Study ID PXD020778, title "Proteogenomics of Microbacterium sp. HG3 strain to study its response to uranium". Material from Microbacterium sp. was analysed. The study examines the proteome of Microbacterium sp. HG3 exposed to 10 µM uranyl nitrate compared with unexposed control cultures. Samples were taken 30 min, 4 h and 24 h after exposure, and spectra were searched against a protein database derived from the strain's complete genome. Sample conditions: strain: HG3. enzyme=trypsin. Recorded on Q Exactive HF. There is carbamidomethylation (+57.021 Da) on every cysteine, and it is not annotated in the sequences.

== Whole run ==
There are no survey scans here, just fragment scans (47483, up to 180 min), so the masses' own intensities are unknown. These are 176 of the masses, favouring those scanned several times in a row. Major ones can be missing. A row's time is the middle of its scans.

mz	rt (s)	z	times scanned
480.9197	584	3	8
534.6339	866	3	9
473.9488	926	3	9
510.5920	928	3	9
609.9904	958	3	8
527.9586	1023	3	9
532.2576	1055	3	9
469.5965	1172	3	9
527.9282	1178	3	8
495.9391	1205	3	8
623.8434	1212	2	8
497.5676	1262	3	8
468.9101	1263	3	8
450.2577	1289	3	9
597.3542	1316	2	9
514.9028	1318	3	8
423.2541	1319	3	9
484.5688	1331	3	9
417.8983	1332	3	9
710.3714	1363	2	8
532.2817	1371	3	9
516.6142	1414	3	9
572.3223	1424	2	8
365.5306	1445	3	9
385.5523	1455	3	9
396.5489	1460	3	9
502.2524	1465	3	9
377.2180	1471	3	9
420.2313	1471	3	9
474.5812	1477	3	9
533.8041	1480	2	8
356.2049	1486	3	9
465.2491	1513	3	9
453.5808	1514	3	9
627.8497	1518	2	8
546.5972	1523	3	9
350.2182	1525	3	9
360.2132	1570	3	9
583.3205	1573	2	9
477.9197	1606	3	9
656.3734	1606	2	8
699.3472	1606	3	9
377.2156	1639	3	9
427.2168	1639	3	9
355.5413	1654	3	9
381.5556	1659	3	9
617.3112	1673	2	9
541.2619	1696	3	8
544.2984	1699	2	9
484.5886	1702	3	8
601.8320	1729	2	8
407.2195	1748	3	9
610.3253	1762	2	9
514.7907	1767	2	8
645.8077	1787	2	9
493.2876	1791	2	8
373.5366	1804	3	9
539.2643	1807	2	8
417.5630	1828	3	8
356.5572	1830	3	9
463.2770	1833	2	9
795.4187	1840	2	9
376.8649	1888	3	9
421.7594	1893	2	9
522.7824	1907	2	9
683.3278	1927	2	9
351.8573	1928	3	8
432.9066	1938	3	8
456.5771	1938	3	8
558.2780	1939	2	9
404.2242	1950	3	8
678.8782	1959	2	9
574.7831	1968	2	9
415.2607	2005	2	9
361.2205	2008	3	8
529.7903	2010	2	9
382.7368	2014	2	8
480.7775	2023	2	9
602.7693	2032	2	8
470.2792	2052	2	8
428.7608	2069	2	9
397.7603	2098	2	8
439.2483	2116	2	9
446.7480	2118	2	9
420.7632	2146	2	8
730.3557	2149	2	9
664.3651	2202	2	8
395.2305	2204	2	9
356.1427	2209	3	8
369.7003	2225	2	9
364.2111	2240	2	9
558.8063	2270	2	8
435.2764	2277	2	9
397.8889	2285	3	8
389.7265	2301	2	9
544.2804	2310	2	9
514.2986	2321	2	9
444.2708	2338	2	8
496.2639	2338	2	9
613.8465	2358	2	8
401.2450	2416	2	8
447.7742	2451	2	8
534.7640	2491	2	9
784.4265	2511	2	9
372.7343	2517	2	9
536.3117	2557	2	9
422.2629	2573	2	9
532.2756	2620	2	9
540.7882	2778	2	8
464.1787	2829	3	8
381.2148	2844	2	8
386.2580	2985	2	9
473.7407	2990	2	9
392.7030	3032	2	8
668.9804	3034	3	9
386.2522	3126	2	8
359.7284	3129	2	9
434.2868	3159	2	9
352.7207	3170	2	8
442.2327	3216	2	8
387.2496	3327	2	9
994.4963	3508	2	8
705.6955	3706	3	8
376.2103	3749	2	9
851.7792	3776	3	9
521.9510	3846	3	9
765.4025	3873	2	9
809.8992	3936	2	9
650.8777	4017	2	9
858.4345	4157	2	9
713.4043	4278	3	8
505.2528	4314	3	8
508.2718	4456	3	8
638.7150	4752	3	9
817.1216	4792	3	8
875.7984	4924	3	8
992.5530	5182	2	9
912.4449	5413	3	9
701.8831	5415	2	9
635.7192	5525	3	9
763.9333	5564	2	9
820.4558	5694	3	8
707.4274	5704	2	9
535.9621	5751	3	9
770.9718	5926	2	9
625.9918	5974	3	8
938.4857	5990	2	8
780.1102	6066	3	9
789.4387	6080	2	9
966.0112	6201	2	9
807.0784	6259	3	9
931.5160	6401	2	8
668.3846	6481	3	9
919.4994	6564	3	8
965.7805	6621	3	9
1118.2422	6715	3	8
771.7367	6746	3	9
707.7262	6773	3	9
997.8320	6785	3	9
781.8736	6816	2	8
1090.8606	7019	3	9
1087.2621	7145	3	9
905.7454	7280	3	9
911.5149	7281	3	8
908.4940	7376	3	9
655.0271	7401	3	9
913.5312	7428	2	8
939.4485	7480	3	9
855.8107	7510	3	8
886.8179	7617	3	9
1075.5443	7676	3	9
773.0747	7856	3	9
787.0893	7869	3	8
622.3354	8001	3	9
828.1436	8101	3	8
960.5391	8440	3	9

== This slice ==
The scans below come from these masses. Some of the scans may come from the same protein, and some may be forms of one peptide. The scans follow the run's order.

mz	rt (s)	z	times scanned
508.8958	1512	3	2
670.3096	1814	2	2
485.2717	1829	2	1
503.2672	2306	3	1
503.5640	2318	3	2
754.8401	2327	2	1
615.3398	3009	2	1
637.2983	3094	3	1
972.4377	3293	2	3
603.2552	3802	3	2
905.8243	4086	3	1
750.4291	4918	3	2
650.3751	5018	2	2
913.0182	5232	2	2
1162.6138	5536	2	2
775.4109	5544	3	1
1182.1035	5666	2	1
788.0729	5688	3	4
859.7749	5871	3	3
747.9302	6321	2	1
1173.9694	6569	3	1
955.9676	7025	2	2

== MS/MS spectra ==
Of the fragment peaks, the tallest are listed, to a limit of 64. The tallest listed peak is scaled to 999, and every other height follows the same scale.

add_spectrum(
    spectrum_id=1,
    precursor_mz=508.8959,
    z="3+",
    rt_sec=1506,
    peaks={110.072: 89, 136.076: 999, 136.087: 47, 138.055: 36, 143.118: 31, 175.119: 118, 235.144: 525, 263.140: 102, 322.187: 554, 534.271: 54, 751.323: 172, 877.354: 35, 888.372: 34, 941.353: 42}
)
Candidates:
1) YVVAM[Oxidation]GHGCPDFR [0.99]
Matched peaks: 175.12 (y1), 322.19 (y2), 534.27 (y4), 751.32 (y6), 888.37 (y7), 263.14 (b2), 235.14 (a2), 110.07 (Imm-H), 136.08 (Imm-Y)

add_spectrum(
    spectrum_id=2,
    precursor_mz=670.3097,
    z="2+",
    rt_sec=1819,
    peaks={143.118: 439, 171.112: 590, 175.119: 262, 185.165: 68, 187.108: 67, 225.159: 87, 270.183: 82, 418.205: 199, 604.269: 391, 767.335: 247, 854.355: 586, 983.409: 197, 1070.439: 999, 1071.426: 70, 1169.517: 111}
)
Candidates:
1) GLVSESYGEGADR [0.99]
From: DNA-binding protein (NMQ05_18220, A0ACD4B6Q7, Microbacterium maritypicum)
Matched peaks: 175.12 (y1), 418.21 (y4), 604.27 (y6), 767.34 (y7), 854.36 (y8), 983.41 (y9), 1070.44 (y10), 1169.52 (y11), 171.11 (b2), 270.18 (b3), 143.12 (a2), 187.11 (VS internal)

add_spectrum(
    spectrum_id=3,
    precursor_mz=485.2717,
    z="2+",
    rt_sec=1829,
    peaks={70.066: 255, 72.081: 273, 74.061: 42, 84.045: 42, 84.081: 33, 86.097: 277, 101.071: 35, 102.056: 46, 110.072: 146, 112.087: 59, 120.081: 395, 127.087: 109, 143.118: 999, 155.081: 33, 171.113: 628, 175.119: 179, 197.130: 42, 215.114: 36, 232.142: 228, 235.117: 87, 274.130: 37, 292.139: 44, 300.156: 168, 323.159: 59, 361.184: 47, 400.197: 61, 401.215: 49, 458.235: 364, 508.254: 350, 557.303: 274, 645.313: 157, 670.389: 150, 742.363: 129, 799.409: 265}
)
Candidates:
1) AVELVGPER [0.99]
Matched peaks: 175.12 (y1), 401.22 (y3), 458.24 (y4), 557.30 (y5), 670.39 (y6), 171.11 (b2), 300.16 (b3), 143.12 (a2), 127.09 (GP-CO internal), 155.08 (GP internal), 70.07 (Imm-P), 72.08 (Imm-V), 84.05 (Imm-E-H2O), 86.10 (Imm-L/I), 102.06 (Imm-E), 112.09 (Imm-R-NH3)

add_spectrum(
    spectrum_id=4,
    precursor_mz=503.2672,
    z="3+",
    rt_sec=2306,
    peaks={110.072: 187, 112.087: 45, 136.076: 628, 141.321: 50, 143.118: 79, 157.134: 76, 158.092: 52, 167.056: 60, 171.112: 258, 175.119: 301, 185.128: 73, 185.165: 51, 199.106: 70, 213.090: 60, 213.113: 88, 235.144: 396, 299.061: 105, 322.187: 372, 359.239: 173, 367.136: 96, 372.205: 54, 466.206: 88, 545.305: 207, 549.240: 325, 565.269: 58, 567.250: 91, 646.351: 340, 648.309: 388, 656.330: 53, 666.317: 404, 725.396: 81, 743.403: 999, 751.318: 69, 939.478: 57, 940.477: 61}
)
Candidates:
1) GGHDVTVVPTADALR [0.99]
Matched peaks: 175.12 (y1), 359.24 (y3), 545.31 (y5), 646.35 (y6), 743.40 (y7), 372.21 (y7²⁺), 367.14 (b4), 466.21 (b5), 567.25 (b6), 666.32 (b7), 158.09 (y1-NH3), 725.40 (y7-H2O), 549.24 (b6-H2O), 648.31 (b7-H2O), 157.13 (AL-CO internal), 171.11 (PT-CO internal), 185.13 (AL internal), 199.11 (PT internal), 110.07 (Imm-H), 112.09 (Imm-R-NH3)

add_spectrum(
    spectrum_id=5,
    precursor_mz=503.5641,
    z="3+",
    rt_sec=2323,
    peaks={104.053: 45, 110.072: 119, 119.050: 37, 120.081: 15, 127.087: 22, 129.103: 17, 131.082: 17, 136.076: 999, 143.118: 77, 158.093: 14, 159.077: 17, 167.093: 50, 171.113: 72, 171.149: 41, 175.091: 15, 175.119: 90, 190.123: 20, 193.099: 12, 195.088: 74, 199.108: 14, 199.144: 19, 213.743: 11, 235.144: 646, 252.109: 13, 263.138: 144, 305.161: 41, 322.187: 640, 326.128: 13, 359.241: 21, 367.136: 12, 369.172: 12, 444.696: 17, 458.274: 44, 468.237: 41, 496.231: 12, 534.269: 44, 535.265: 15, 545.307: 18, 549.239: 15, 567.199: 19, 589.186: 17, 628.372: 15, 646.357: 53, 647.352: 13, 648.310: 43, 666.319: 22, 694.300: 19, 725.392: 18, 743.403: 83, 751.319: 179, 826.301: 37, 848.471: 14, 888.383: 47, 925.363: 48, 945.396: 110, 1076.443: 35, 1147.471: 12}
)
Against scan 1, the neutral mass is about 16.00 Da lighter. Shared peaks include that scan's b2, y1, y2, y4, y6 and y7.
Candidates:
1) YVVAMGHGCPDFR [0.99]
Matched peaks: 175.12 (y1), 322.19 (y2), 534.27 (y4), 694.30 (y5), 751.32 (y6), 888.38 (y7), 444.70 (y7²⁺), 945.40 (y8), 1076.44 (y9), 1147.47 (y10), 263.14 (b2), 158.09 (y1-NH3), 305.16 (y2-NH3), 235.14 (a2), 143.12 (VA-CO internal), 167.09 (GH-CO internal), 171.11 (VA internal), 171.15 (VV-CO internal), 195.09 (GH internal), 199.14 (VV internal), 326.13 (MGH internal), 104.05 (Imm-M), 110.07 (Imm-H), 120.08 (Imm-F), 136.08 (Imm-Y)
Probable co-eluting peptide: GGHDVTVVPTADALR (3+), giving 252.11 (b3), 359.24 (y3), 367.14 (b4), 545.31 (y5), 646.36 (y6), 666.32 (b7), 743.40 (y7)

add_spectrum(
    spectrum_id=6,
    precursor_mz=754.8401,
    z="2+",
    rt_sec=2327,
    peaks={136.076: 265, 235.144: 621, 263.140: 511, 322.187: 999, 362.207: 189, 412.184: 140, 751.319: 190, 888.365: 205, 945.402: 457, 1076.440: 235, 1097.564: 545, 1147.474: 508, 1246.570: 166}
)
The same neutral mass as scan 5, in a different charge state and at about the same time. Recurring here: that scan's b2, y2, y6, y7, y8, y9 and y10.
Candidates:
1) YVVAMGHGCPDFR [0.99]
Matched peaks: 322.19 (y2), 751.32 (y6), 888.37 (y7), 945.40 (y8), 1076.44 (y9), 1147.47 (y10), 263.14 (b2), 362.21 (b3), 235.14 (a2), 136.08 (Imm-Y)

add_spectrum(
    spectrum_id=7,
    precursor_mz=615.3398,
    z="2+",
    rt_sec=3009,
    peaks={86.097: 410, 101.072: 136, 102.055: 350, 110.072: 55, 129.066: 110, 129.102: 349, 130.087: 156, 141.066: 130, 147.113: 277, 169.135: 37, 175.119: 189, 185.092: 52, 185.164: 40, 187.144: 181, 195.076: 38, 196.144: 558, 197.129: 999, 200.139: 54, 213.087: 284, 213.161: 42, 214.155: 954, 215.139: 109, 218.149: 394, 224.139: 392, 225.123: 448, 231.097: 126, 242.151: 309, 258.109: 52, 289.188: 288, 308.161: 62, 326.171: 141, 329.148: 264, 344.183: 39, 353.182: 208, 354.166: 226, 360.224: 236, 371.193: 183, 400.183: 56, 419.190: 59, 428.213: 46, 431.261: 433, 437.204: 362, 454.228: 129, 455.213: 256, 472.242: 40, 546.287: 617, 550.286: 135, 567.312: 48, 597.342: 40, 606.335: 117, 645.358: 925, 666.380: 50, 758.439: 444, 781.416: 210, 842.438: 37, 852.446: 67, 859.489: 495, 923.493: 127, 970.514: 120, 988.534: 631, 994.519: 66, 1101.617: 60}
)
Candidates:
1) QLETLVDAAAAK [0.99]
From: DNA-binding protein (NMQ05_18220, A0ACD4B6Q7, Microbacterium maritypicum)
Matched peaks: 147.11 (y1), 218.15 (y2), 289.19 (y3), 360.22 (y4), 431.26 (y5), 546.29 (y6), 645.36 (y7), 758.44 (y8), 859.49 (y9), 988.53 (y10), 1101.62 (y11), 242.15 (b2), 371.19 (b3), 472.24 (b4), 129.10 (y1-H2O), 130.09 (y1-NH3), 200.14 (y2-H2O), 970.51 (y10-H2O), 224.14 (b2-H2O), 225.12 (b2-NH3), 353.18 (b3-H2O), 354.17 (b3-NH3), 454.23 (b4-H2O), 455.21 (b4-NH3), 567.31 (b5-H2O), 666.38 (b6-H2O), 781.42 (b7-H2O), 852.45 (b8-H2O), 923.49 (b9-H2O), 994.52 (b10-H2O), 101.07 (a1), 214.16 (a2), 606.34 (precursor-H2O²⁺), 185.16 (LV-CO internal), 187.14 (TL-CO internal), 197.13 (TL-H2O internal), 213.09 (ET-H2O internal), 213.16 (LV internal), 215.14 (TL internal), 231.10 (ET internal), 258.11 (DAA internal), 326.17 (LET-H2O internal), 329.15 (DAAA internal), 344.18 (LET internal), 86.10 (Imm-L/I), 102.06 (Imm-E)

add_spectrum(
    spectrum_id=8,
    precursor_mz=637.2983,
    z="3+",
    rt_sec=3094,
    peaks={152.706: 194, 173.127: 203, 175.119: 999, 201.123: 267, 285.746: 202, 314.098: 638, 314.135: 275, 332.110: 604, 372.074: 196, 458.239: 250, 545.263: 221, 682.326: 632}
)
Candidates:
1) ESDIPSELDEIHSAPDR [0.90]
Matched peaks: 175.12 (y1), 458.24 (y4), 545.26 (y5), 682.33 (y6), 332.11 (b3), 314.10 (b3-H2O), 314.14 (PSE internal)

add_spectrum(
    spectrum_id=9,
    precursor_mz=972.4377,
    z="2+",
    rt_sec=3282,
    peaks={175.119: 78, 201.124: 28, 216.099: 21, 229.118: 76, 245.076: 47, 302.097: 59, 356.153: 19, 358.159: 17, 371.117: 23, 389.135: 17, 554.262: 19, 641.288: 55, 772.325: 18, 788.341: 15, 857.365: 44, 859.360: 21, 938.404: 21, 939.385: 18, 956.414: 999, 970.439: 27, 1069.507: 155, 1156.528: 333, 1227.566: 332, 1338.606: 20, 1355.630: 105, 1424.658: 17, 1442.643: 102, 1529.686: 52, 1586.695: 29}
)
Candidates:
1) LDEGSSQASLPSMSSYER [0.99]
From: DNA-binding protein (NMQ05_18220, A0ACD4B6Q7, Microbacterium maritypicum)
Matched peaks: 175.12 (y1), 554.26 (y4), 641.29 (y5), 772.33 (y6), 859.36 (y7), 956.41 (y8), 1069.51 (y9), 1156.53 (y10), 1227.57 (y11), 1355.63 (y12), 1442.64 (y13), 1529.69 (y14), 1586.70 (y15), 229.12 (b2), 358.16 (b3), 788.34 (b8), 938.40 (y8-H2O), 939.39 (y8-NH3), 1338.61 (y12-NH3), 1424.66 (y13-H2O), 857.37 (b9-H2O), 970.44 (b10-H2O), 201.12 (a2), 216.10 (SQ internal), 245.08 (DE internal), 302.10 (DEG internal)

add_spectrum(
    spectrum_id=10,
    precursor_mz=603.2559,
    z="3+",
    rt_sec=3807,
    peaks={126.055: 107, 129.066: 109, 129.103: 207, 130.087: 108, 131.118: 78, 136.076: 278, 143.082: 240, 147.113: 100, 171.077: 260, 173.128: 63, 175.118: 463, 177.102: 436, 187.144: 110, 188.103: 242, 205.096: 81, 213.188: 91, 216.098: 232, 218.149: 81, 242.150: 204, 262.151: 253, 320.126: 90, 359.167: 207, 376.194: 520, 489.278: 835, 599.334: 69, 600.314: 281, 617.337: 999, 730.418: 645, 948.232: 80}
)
Candidates: unknown

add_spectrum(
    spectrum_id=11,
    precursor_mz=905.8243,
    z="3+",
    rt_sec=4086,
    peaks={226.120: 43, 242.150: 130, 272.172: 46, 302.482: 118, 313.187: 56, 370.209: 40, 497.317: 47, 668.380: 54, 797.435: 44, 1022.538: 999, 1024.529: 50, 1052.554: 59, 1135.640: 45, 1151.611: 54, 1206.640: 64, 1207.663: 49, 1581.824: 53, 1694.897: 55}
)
Candidates:
1) GLAALGFGHVEVGTVTAIPQEGNPKPR [0.90]
Matched peaks: 272.17 (y2), 497.32 (y4), 668.38 (y6), 797.44 (y7), 1022.54 (y9), 1135.64 (y10), 1206.64 (y11), 242.15 (b3), 313.19 (b4), 1052.55 (b11), 1151.61 (b12), 1024.53 (b21²⁺), 226.12 (PQ internal)

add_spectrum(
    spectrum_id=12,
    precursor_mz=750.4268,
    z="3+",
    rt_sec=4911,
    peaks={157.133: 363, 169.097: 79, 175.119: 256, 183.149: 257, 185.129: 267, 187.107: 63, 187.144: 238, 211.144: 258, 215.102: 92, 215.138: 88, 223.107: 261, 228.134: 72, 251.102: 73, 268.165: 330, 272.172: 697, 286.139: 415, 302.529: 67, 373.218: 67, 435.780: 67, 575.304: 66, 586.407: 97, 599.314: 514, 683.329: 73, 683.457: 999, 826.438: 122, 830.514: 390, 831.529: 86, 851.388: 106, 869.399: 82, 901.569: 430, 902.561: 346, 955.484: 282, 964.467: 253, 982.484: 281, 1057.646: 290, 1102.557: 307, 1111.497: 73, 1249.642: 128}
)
Candidates:
1) TLDVHDSTLPLGVAFPAIVKR [0.99]
Matched peaks: 175.12 (y1), 586.41 (y5), 683.46 (y6), 901.57 (y8), 1057.65 (y10), 215.14 (b2), 869.40 (b8), 982.48 (b9), 1249.64 (b12), 851.39 (b8-H2O), 964.47 (b9-H2O), 187.14 (a2), 157.13 (AI-CO internal), 169.10 (PA internal), 183.15 (LP-CO internal), 185.13 (AI internal), 187.11 (DV-CO internal), 211.14 (LP internal), 215.10 (DV internal), 228.13 (GVA internal), 268.17 (PLG internal)
Probable co-eluting peptide: LGDLFENLPEPTR (2+), giving 286.14 (b3), 373.22 (y3), 599.31 (y5), 826.44 (y7), 955.48 (y8), 1102.56 (y9)

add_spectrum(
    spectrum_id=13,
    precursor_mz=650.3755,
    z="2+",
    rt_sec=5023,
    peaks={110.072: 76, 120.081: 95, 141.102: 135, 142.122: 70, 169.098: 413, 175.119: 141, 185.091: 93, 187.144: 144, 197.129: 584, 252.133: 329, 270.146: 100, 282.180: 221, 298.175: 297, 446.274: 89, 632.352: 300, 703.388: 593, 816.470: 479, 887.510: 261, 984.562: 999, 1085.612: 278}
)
Candidates:
1) ITTPAIAWALSR [0.99]
Matched peaks: 175.12 (y1), 446.27 (y4), 632.35 (y5), 703.39 (y6), 816.47 (y7), 887.51 (y8), 984.56 (y9), 1085.61 (y10), 197.13 (b2-H2O), 298.18 (b3-H2O), 187.14 (a2), 141.10 (PA-CO internal), 169.10 (PA internal), 252.13 (TPA-H2O internal), 270.15 (TPA internal), 282.18 (PAI internal)

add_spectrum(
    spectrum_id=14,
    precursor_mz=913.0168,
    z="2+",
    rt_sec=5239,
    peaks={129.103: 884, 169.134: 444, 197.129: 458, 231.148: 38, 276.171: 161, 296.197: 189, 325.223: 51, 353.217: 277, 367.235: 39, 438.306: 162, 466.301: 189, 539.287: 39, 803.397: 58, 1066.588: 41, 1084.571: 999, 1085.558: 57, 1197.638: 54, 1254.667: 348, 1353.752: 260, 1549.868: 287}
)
Candidates:
1) FKPVVGLPLATYFSGTK [0.90]
From: Glycerol kinase GlpK (glpK, A0ACD4B1M4, Microbacterium maritypicum)
Matched peaks: 539.29 (y5), 803.40 (y7), 1084.57 (y10), 1197.64 (y11), 1254.67 (y12), 1353.75 (y13), 1549.87 (y15), 276.17 (b2), 129.10 (y1-H2O), 169.13 (PV-CO internal), 197.13 (PV internal), 296.20 (PVV internal), 325.22 (KPV internal), 353.22 (PVVG internal), 367.24 (VGLP internal), 466.30 (PVVGL internal)

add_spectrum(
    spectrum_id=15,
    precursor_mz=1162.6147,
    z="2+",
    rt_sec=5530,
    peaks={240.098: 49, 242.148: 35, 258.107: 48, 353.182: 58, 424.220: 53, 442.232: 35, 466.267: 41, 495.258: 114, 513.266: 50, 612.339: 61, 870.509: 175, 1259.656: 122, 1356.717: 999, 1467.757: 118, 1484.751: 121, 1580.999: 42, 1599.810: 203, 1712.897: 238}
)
Candidates:
1) EQLAAVLDQPPYEPITGVEVR [0.90]
Matched peaks: 870.51 (y8), 1259.66 (y11), 1356.72 (y12), 1484.75 (y13), 1599.81 (y14), 1712.90 (y15), 258.11 (b2), 442.23 (b4), 513.27 (b5), 612.34 (b6), 1467.76 (y13-NH3), 240.10 (b2-H2O), 353.18 (b3-H2O), 424.22 (b4-H2O), 495.26 (b5-H2O), 242.15 (QL internal)

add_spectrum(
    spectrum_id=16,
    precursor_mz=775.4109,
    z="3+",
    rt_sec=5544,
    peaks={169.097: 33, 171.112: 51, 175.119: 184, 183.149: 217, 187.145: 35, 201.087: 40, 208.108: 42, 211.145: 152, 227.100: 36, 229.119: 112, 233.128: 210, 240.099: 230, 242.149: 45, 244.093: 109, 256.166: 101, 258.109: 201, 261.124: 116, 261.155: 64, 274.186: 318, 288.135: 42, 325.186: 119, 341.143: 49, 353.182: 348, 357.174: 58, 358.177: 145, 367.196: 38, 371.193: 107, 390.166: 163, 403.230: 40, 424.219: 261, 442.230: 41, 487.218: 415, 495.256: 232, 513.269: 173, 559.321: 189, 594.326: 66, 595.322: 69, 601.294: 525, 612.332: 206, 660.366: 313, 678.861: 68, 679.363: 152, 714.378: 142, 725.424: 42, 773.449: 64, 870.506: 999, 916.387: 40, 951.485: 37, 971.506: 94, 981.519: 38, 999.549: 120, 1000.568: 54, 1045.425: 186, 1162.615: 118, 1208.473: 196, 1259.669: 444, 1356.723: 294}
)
The same neutral mass as scan 15, at another charge and at about the same time. Shared peaks include scan 15's b2, b4, b5, b6, y8, y11 and y12.
Candidates:
1) EQLAAVLDQPPYEPITGVEVR [0.99]
Matched peaks: 175.12 (y1), 274.19 (y2), 403.23 (y3), 559.32 (y5), 660.37 (y6), 773.45 (y7), 870.51 (y8), 999.55 (y9), 1259.67 (y11), 1356.72 (y12), 678.86 (y12²⁺), 258.11 (b2), 371.19 (b3), 442.23 (b4), 513.27 (b5), 612.33 (b6), 725.42 (b7), 1162.62 (b11), 240.10 (b2-H2O), 353.18 (b3-H2O), 424.22 (b4-H2O), 495.26 (b5-H2O), 594.33 (b6-H2O), 951.49 (b9-NH3), 171.11 (AV internal), 183.15 (PI-CO internal), 211.15 (PI internal), 229.12 (LD internal), 233.13 (PY-CO internal), 242.15 (QL internal), 244.09 (DQ internal), 256.17 (LAA internal), 261.12 (PY internal), 341.14 (DQP internal), 357.17 (LDQ internal), 358.18 (PPY internal), 390.17 (PYE internal), 487.22 (PPYE internal)
Probable co-eluting peptide: EHPEFFEEYFGTVIPAGDNK (3+), giving 261.16 (y2), 601.29 (y6), 714.38 (y7), 916.39 (b7), 1045.43 (b8)

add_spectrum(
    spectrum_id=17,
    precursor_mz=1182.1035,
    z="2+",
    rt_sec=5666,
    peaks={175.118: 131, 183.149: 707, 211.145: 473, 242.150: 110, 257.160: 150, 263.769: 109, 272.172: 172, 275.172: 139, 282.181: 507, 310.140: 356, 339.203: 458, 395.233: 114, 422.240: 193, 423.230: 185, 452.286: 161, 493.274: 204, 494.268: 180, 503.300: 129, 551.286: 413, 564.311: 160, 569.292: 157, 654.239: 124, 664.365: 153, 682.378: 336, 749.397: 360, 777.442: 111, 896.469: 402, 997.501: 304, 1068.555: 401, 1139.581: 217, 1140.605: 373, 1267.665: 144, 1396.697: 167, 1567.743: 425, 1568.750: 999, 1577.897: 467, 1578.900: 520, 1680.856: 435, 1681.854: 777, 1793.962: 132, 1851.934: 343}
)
Candidates:
1) ETPIAGILGDQQAATFGQAAFQK selected as M+1 [0.55]
2) ETPIAGILGDQ[Deamidated]QAATFGQAAFQK [0.25]
3) something else [0.20]
From: Glycerol kinase GlpK (glpK, A0ACD4B1M4, Microbacterium maritypicum)
Matched peaks for the first candidate: 275.17 (y2), 422.24 (y3), 493.27 (y4), 564.31 (y5), 749.40 (y7), 896.47 (y8), 997.50 (y9), 1068.56 (y10), 1139.58 (y11), 1267.67 (y12), 1567.74 (y15), 1680.86 (y16), 569.29 (b6), 682.38 (b7), 257.16 (y2-H2O), 310.14 (b3-H2O), 423.23 (b4-H2O), 494.27 (b5-H2O), 551.29 (b6-H2O), 664.37 (b7-H2O), 777.44 (b8-H2O), 1851.93 (b19-H2O), 183.15 (PI-CO internal), 211.15 (PI internal), 242.15 (IAG internal), 282.18 (PIA internal), 339.20 (PIAG internal), 452.29 (PIAGI internal), 1568.75 (y15 13C), 1681.85 (y16 13C)

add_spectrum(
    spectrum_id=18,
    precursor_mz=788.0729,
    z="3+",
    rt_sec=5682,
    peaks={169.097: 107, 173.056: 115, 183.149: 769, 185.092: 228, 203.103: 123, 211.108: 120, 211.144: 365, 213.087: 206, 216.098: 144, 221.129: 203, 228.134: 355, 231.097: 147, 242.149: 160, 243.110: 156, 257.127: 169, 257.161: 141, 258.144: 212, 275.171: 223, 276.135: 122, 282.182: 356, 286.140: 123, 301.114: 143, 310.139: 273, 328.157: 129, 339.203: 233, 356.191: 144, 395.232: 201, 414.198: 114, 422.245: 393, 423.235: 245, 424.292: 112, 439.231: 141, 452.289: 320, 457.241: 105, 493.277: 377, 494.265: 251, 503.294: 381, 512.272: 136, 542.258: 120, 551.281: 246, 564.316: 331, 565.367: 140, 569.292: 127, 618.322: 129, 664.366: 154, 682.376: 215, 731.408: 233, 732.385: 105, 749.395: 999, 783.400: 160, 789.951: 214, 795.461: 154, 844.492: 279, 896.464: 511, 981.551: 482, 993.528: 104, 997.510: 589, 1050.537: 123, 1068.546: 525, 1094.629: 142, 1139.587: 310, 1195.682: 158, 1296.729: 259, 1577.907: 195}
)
Candidates:
1) ETPIAGILGDQQAATFGQAAFQK [0.99]
From: Glycerol kinase GlpK (glpK, A0ACD4B1M4, Microbacterium maritypicum)
Matched peaks: 275.17 (y2), 493.28 (y4), 564.32 (y5), 749.40 (y7), 896.46 (y8), 997.51 (y9), 1068.55 (y10), 1139.59 (y11), 231.10 (b2), 512.27 (b5), 569.29 (b6), 682.38 (b7), 795.46 (b8), 257.16 (y2-H2O), 258.14 (y2-NH3), 1050.54 (y10-H2O), 213.09 (b2-H2O), 310.14 (b3-H2O), 494.27 (b5-H2O), 551.28 (b6-H2O), 664.37 (b7-H2O), 203.10 (a2), 173.06 (GD internal), 183.15 (PI-CO internal), 211.14 (PI internal), 242.15 (IAG internal), 276.14 (FQ internal), 282.18 (PIA internal), 286.14 (LGD internal), 301.11 (GDQ internal), 339.20 (PIAG internal), 414.20 (LGDQ internal), 452.29 (PIAGI internal), 565.37 (PIAGIL internal)
Probable co-eluting peptide: LNQTLNTPALTTLHLLDSQLR (3+), giving 228.13 (b2), 356.19 (b3), 457.24 (b4), 503.29 (y4), 618.32 (y5), 731.41 (y6), 844.49 (y7), 981.55 (y8), 1094.63 (y9), 1195.68 (y10), 1296.73 (y11), 1577.91 (y14)

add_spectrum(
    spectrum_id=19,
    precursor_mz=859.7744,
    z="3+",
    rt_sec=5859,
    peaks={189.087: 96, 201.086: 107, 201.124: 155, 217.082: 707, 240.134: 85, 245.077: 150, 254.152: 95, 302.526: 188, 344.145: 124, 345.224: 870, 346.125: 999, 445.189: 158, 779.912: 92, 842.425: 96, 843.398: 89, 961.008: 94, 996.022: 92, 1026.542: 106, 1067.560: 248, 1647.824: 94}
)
Candidates:
1) TDEVAAAFVDNDLIVRPFSGDGIR [0.90]
Matched peaks: 345.22 (y3), 779.91 (y14²⁺), 996.02 (y18²⁺), 217.08 (b2), 346.13 (b3), 445.19 (b4), 189.09 (a2), 245.08 (DE internal), 344.15 (DEV internal)

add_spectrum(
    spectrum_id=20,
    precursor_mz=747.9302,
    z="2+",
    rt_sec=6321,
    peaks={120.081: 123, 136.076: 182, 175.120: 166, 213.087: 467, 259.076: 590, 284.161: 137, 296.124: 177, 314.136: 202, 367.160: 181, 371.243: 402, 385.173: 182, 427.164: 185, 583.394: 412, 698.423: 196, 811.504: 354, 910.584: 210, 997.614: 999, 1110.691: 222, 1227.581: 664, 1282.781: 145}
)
Candidates:
1) PDTALSVLDLVPVR [0.99]
Matched peaks: 175.12 (y1), 371.24 (y3), 583.39 (y5), 698.42 (y6), 811.50 (y7), 910.58 (y8), 997.61 (y9), 1110.69 (y10), 1282.78 (y12), 213.09 (b2), 314.14 (b3), 385.17 (b4), 296.12 (b3-H2O), 367.16 (b4-H2O)

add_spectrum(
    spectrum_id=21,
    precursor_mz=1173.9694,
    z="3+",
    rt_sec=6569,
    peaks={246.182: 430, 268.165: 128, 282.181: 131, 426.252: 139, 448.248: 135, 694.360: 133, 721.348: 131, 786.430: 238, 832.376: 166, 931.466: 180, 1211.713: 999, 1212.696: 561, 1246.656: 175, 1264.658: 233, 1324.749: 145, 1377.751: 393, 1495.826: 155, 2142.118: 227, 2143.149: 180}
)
Candidates: unassigned

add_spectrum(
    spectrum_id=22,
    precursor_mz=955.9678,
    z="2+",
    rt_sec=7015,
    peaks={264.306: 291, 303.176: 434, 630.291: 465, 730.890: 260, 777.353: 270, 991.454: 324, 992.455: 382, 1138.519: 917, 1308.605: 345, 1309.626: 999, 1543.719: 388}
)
Candidates:
1) LGPTSFGIFDVFPDDAGR [0.90]
Matched peaks: 303.18 (y3), 630.29 (y6), 777.35 (y7), 991.45 (y9), 1138.52 (y10), 1308.61 (y12), 992.46 (y9 13C)

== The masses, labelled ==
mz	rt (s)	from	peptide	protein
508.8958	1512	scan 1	YVVAM[Oxidation]GHGCPDFR	-
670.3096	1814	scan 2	GLVSESYGEGADR	DNA-binding protein (A0ACD4B6Q7)
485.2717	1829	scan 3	AVELVGPER	-
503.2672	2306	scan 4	GGHDVTVVPTADALR	-
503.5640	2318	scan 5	YVVAMGHGCPDFR	-
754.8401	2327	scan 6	YVVAMGHGCPDFR	-
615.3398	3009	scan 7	QLETLVDAAAAK	DNA-binding protein (A0ACD4B6Q7)
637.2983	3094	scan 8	ESDIPSELDEIHSAPDR	-
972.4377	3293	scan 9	LDEGSSQASLPSMSSYER	DNA-binding protein (A0ACD4B6Q7)
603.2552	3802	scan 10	unlabelled	-
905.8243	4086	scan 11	GLAALGFGHVEVGTVTAIPQEGNPKPR	-
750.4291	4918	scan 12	TLDVHDSTLPLGVAFPAIVKR	-
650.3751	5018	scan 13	ITTPAIAWALSR	-
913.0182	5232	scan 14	FKPVVGLPLATYFSGTK	glpK
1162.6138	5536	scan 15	EQLAAVLDQPPYEPITGVEVR	-
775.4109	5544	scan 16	EQLAAVLDQPPYEPITGVEVR	-
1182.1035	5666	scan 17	ETPIAGILGDQQAATFGQAAFQK selected as M+1 (uncertain)	glpK
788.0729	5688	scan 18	ETPIAGILGDQQAATFGQAAFQK	glpK
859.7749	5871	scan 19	TDEVAAAFVDNDLIVRPFSGDGIR	-
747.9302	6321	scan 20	PDTALSVLDLVPVR	-
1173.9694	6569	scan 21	unlabelled	-
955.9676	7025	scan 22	LGPTSFGIFDVFPDDAGR	-

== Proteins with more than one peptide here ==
- Scans 2, 7 and 9: 3 peptides of DNA-binding protein (NMQ05_18220, A0ACD4B6Q7, Microbacterium maritypicum). These scans cover residues 104-133 and 144-156 of its 163 residues.
- Scans 14, 17 and 18: 2 peptides of Glycerol kinase GlpK (glpK, A0ACD4B1M4, Microbacterium maritypicum). These scans cover residues 123-139 and 237-259 of its 504 residues.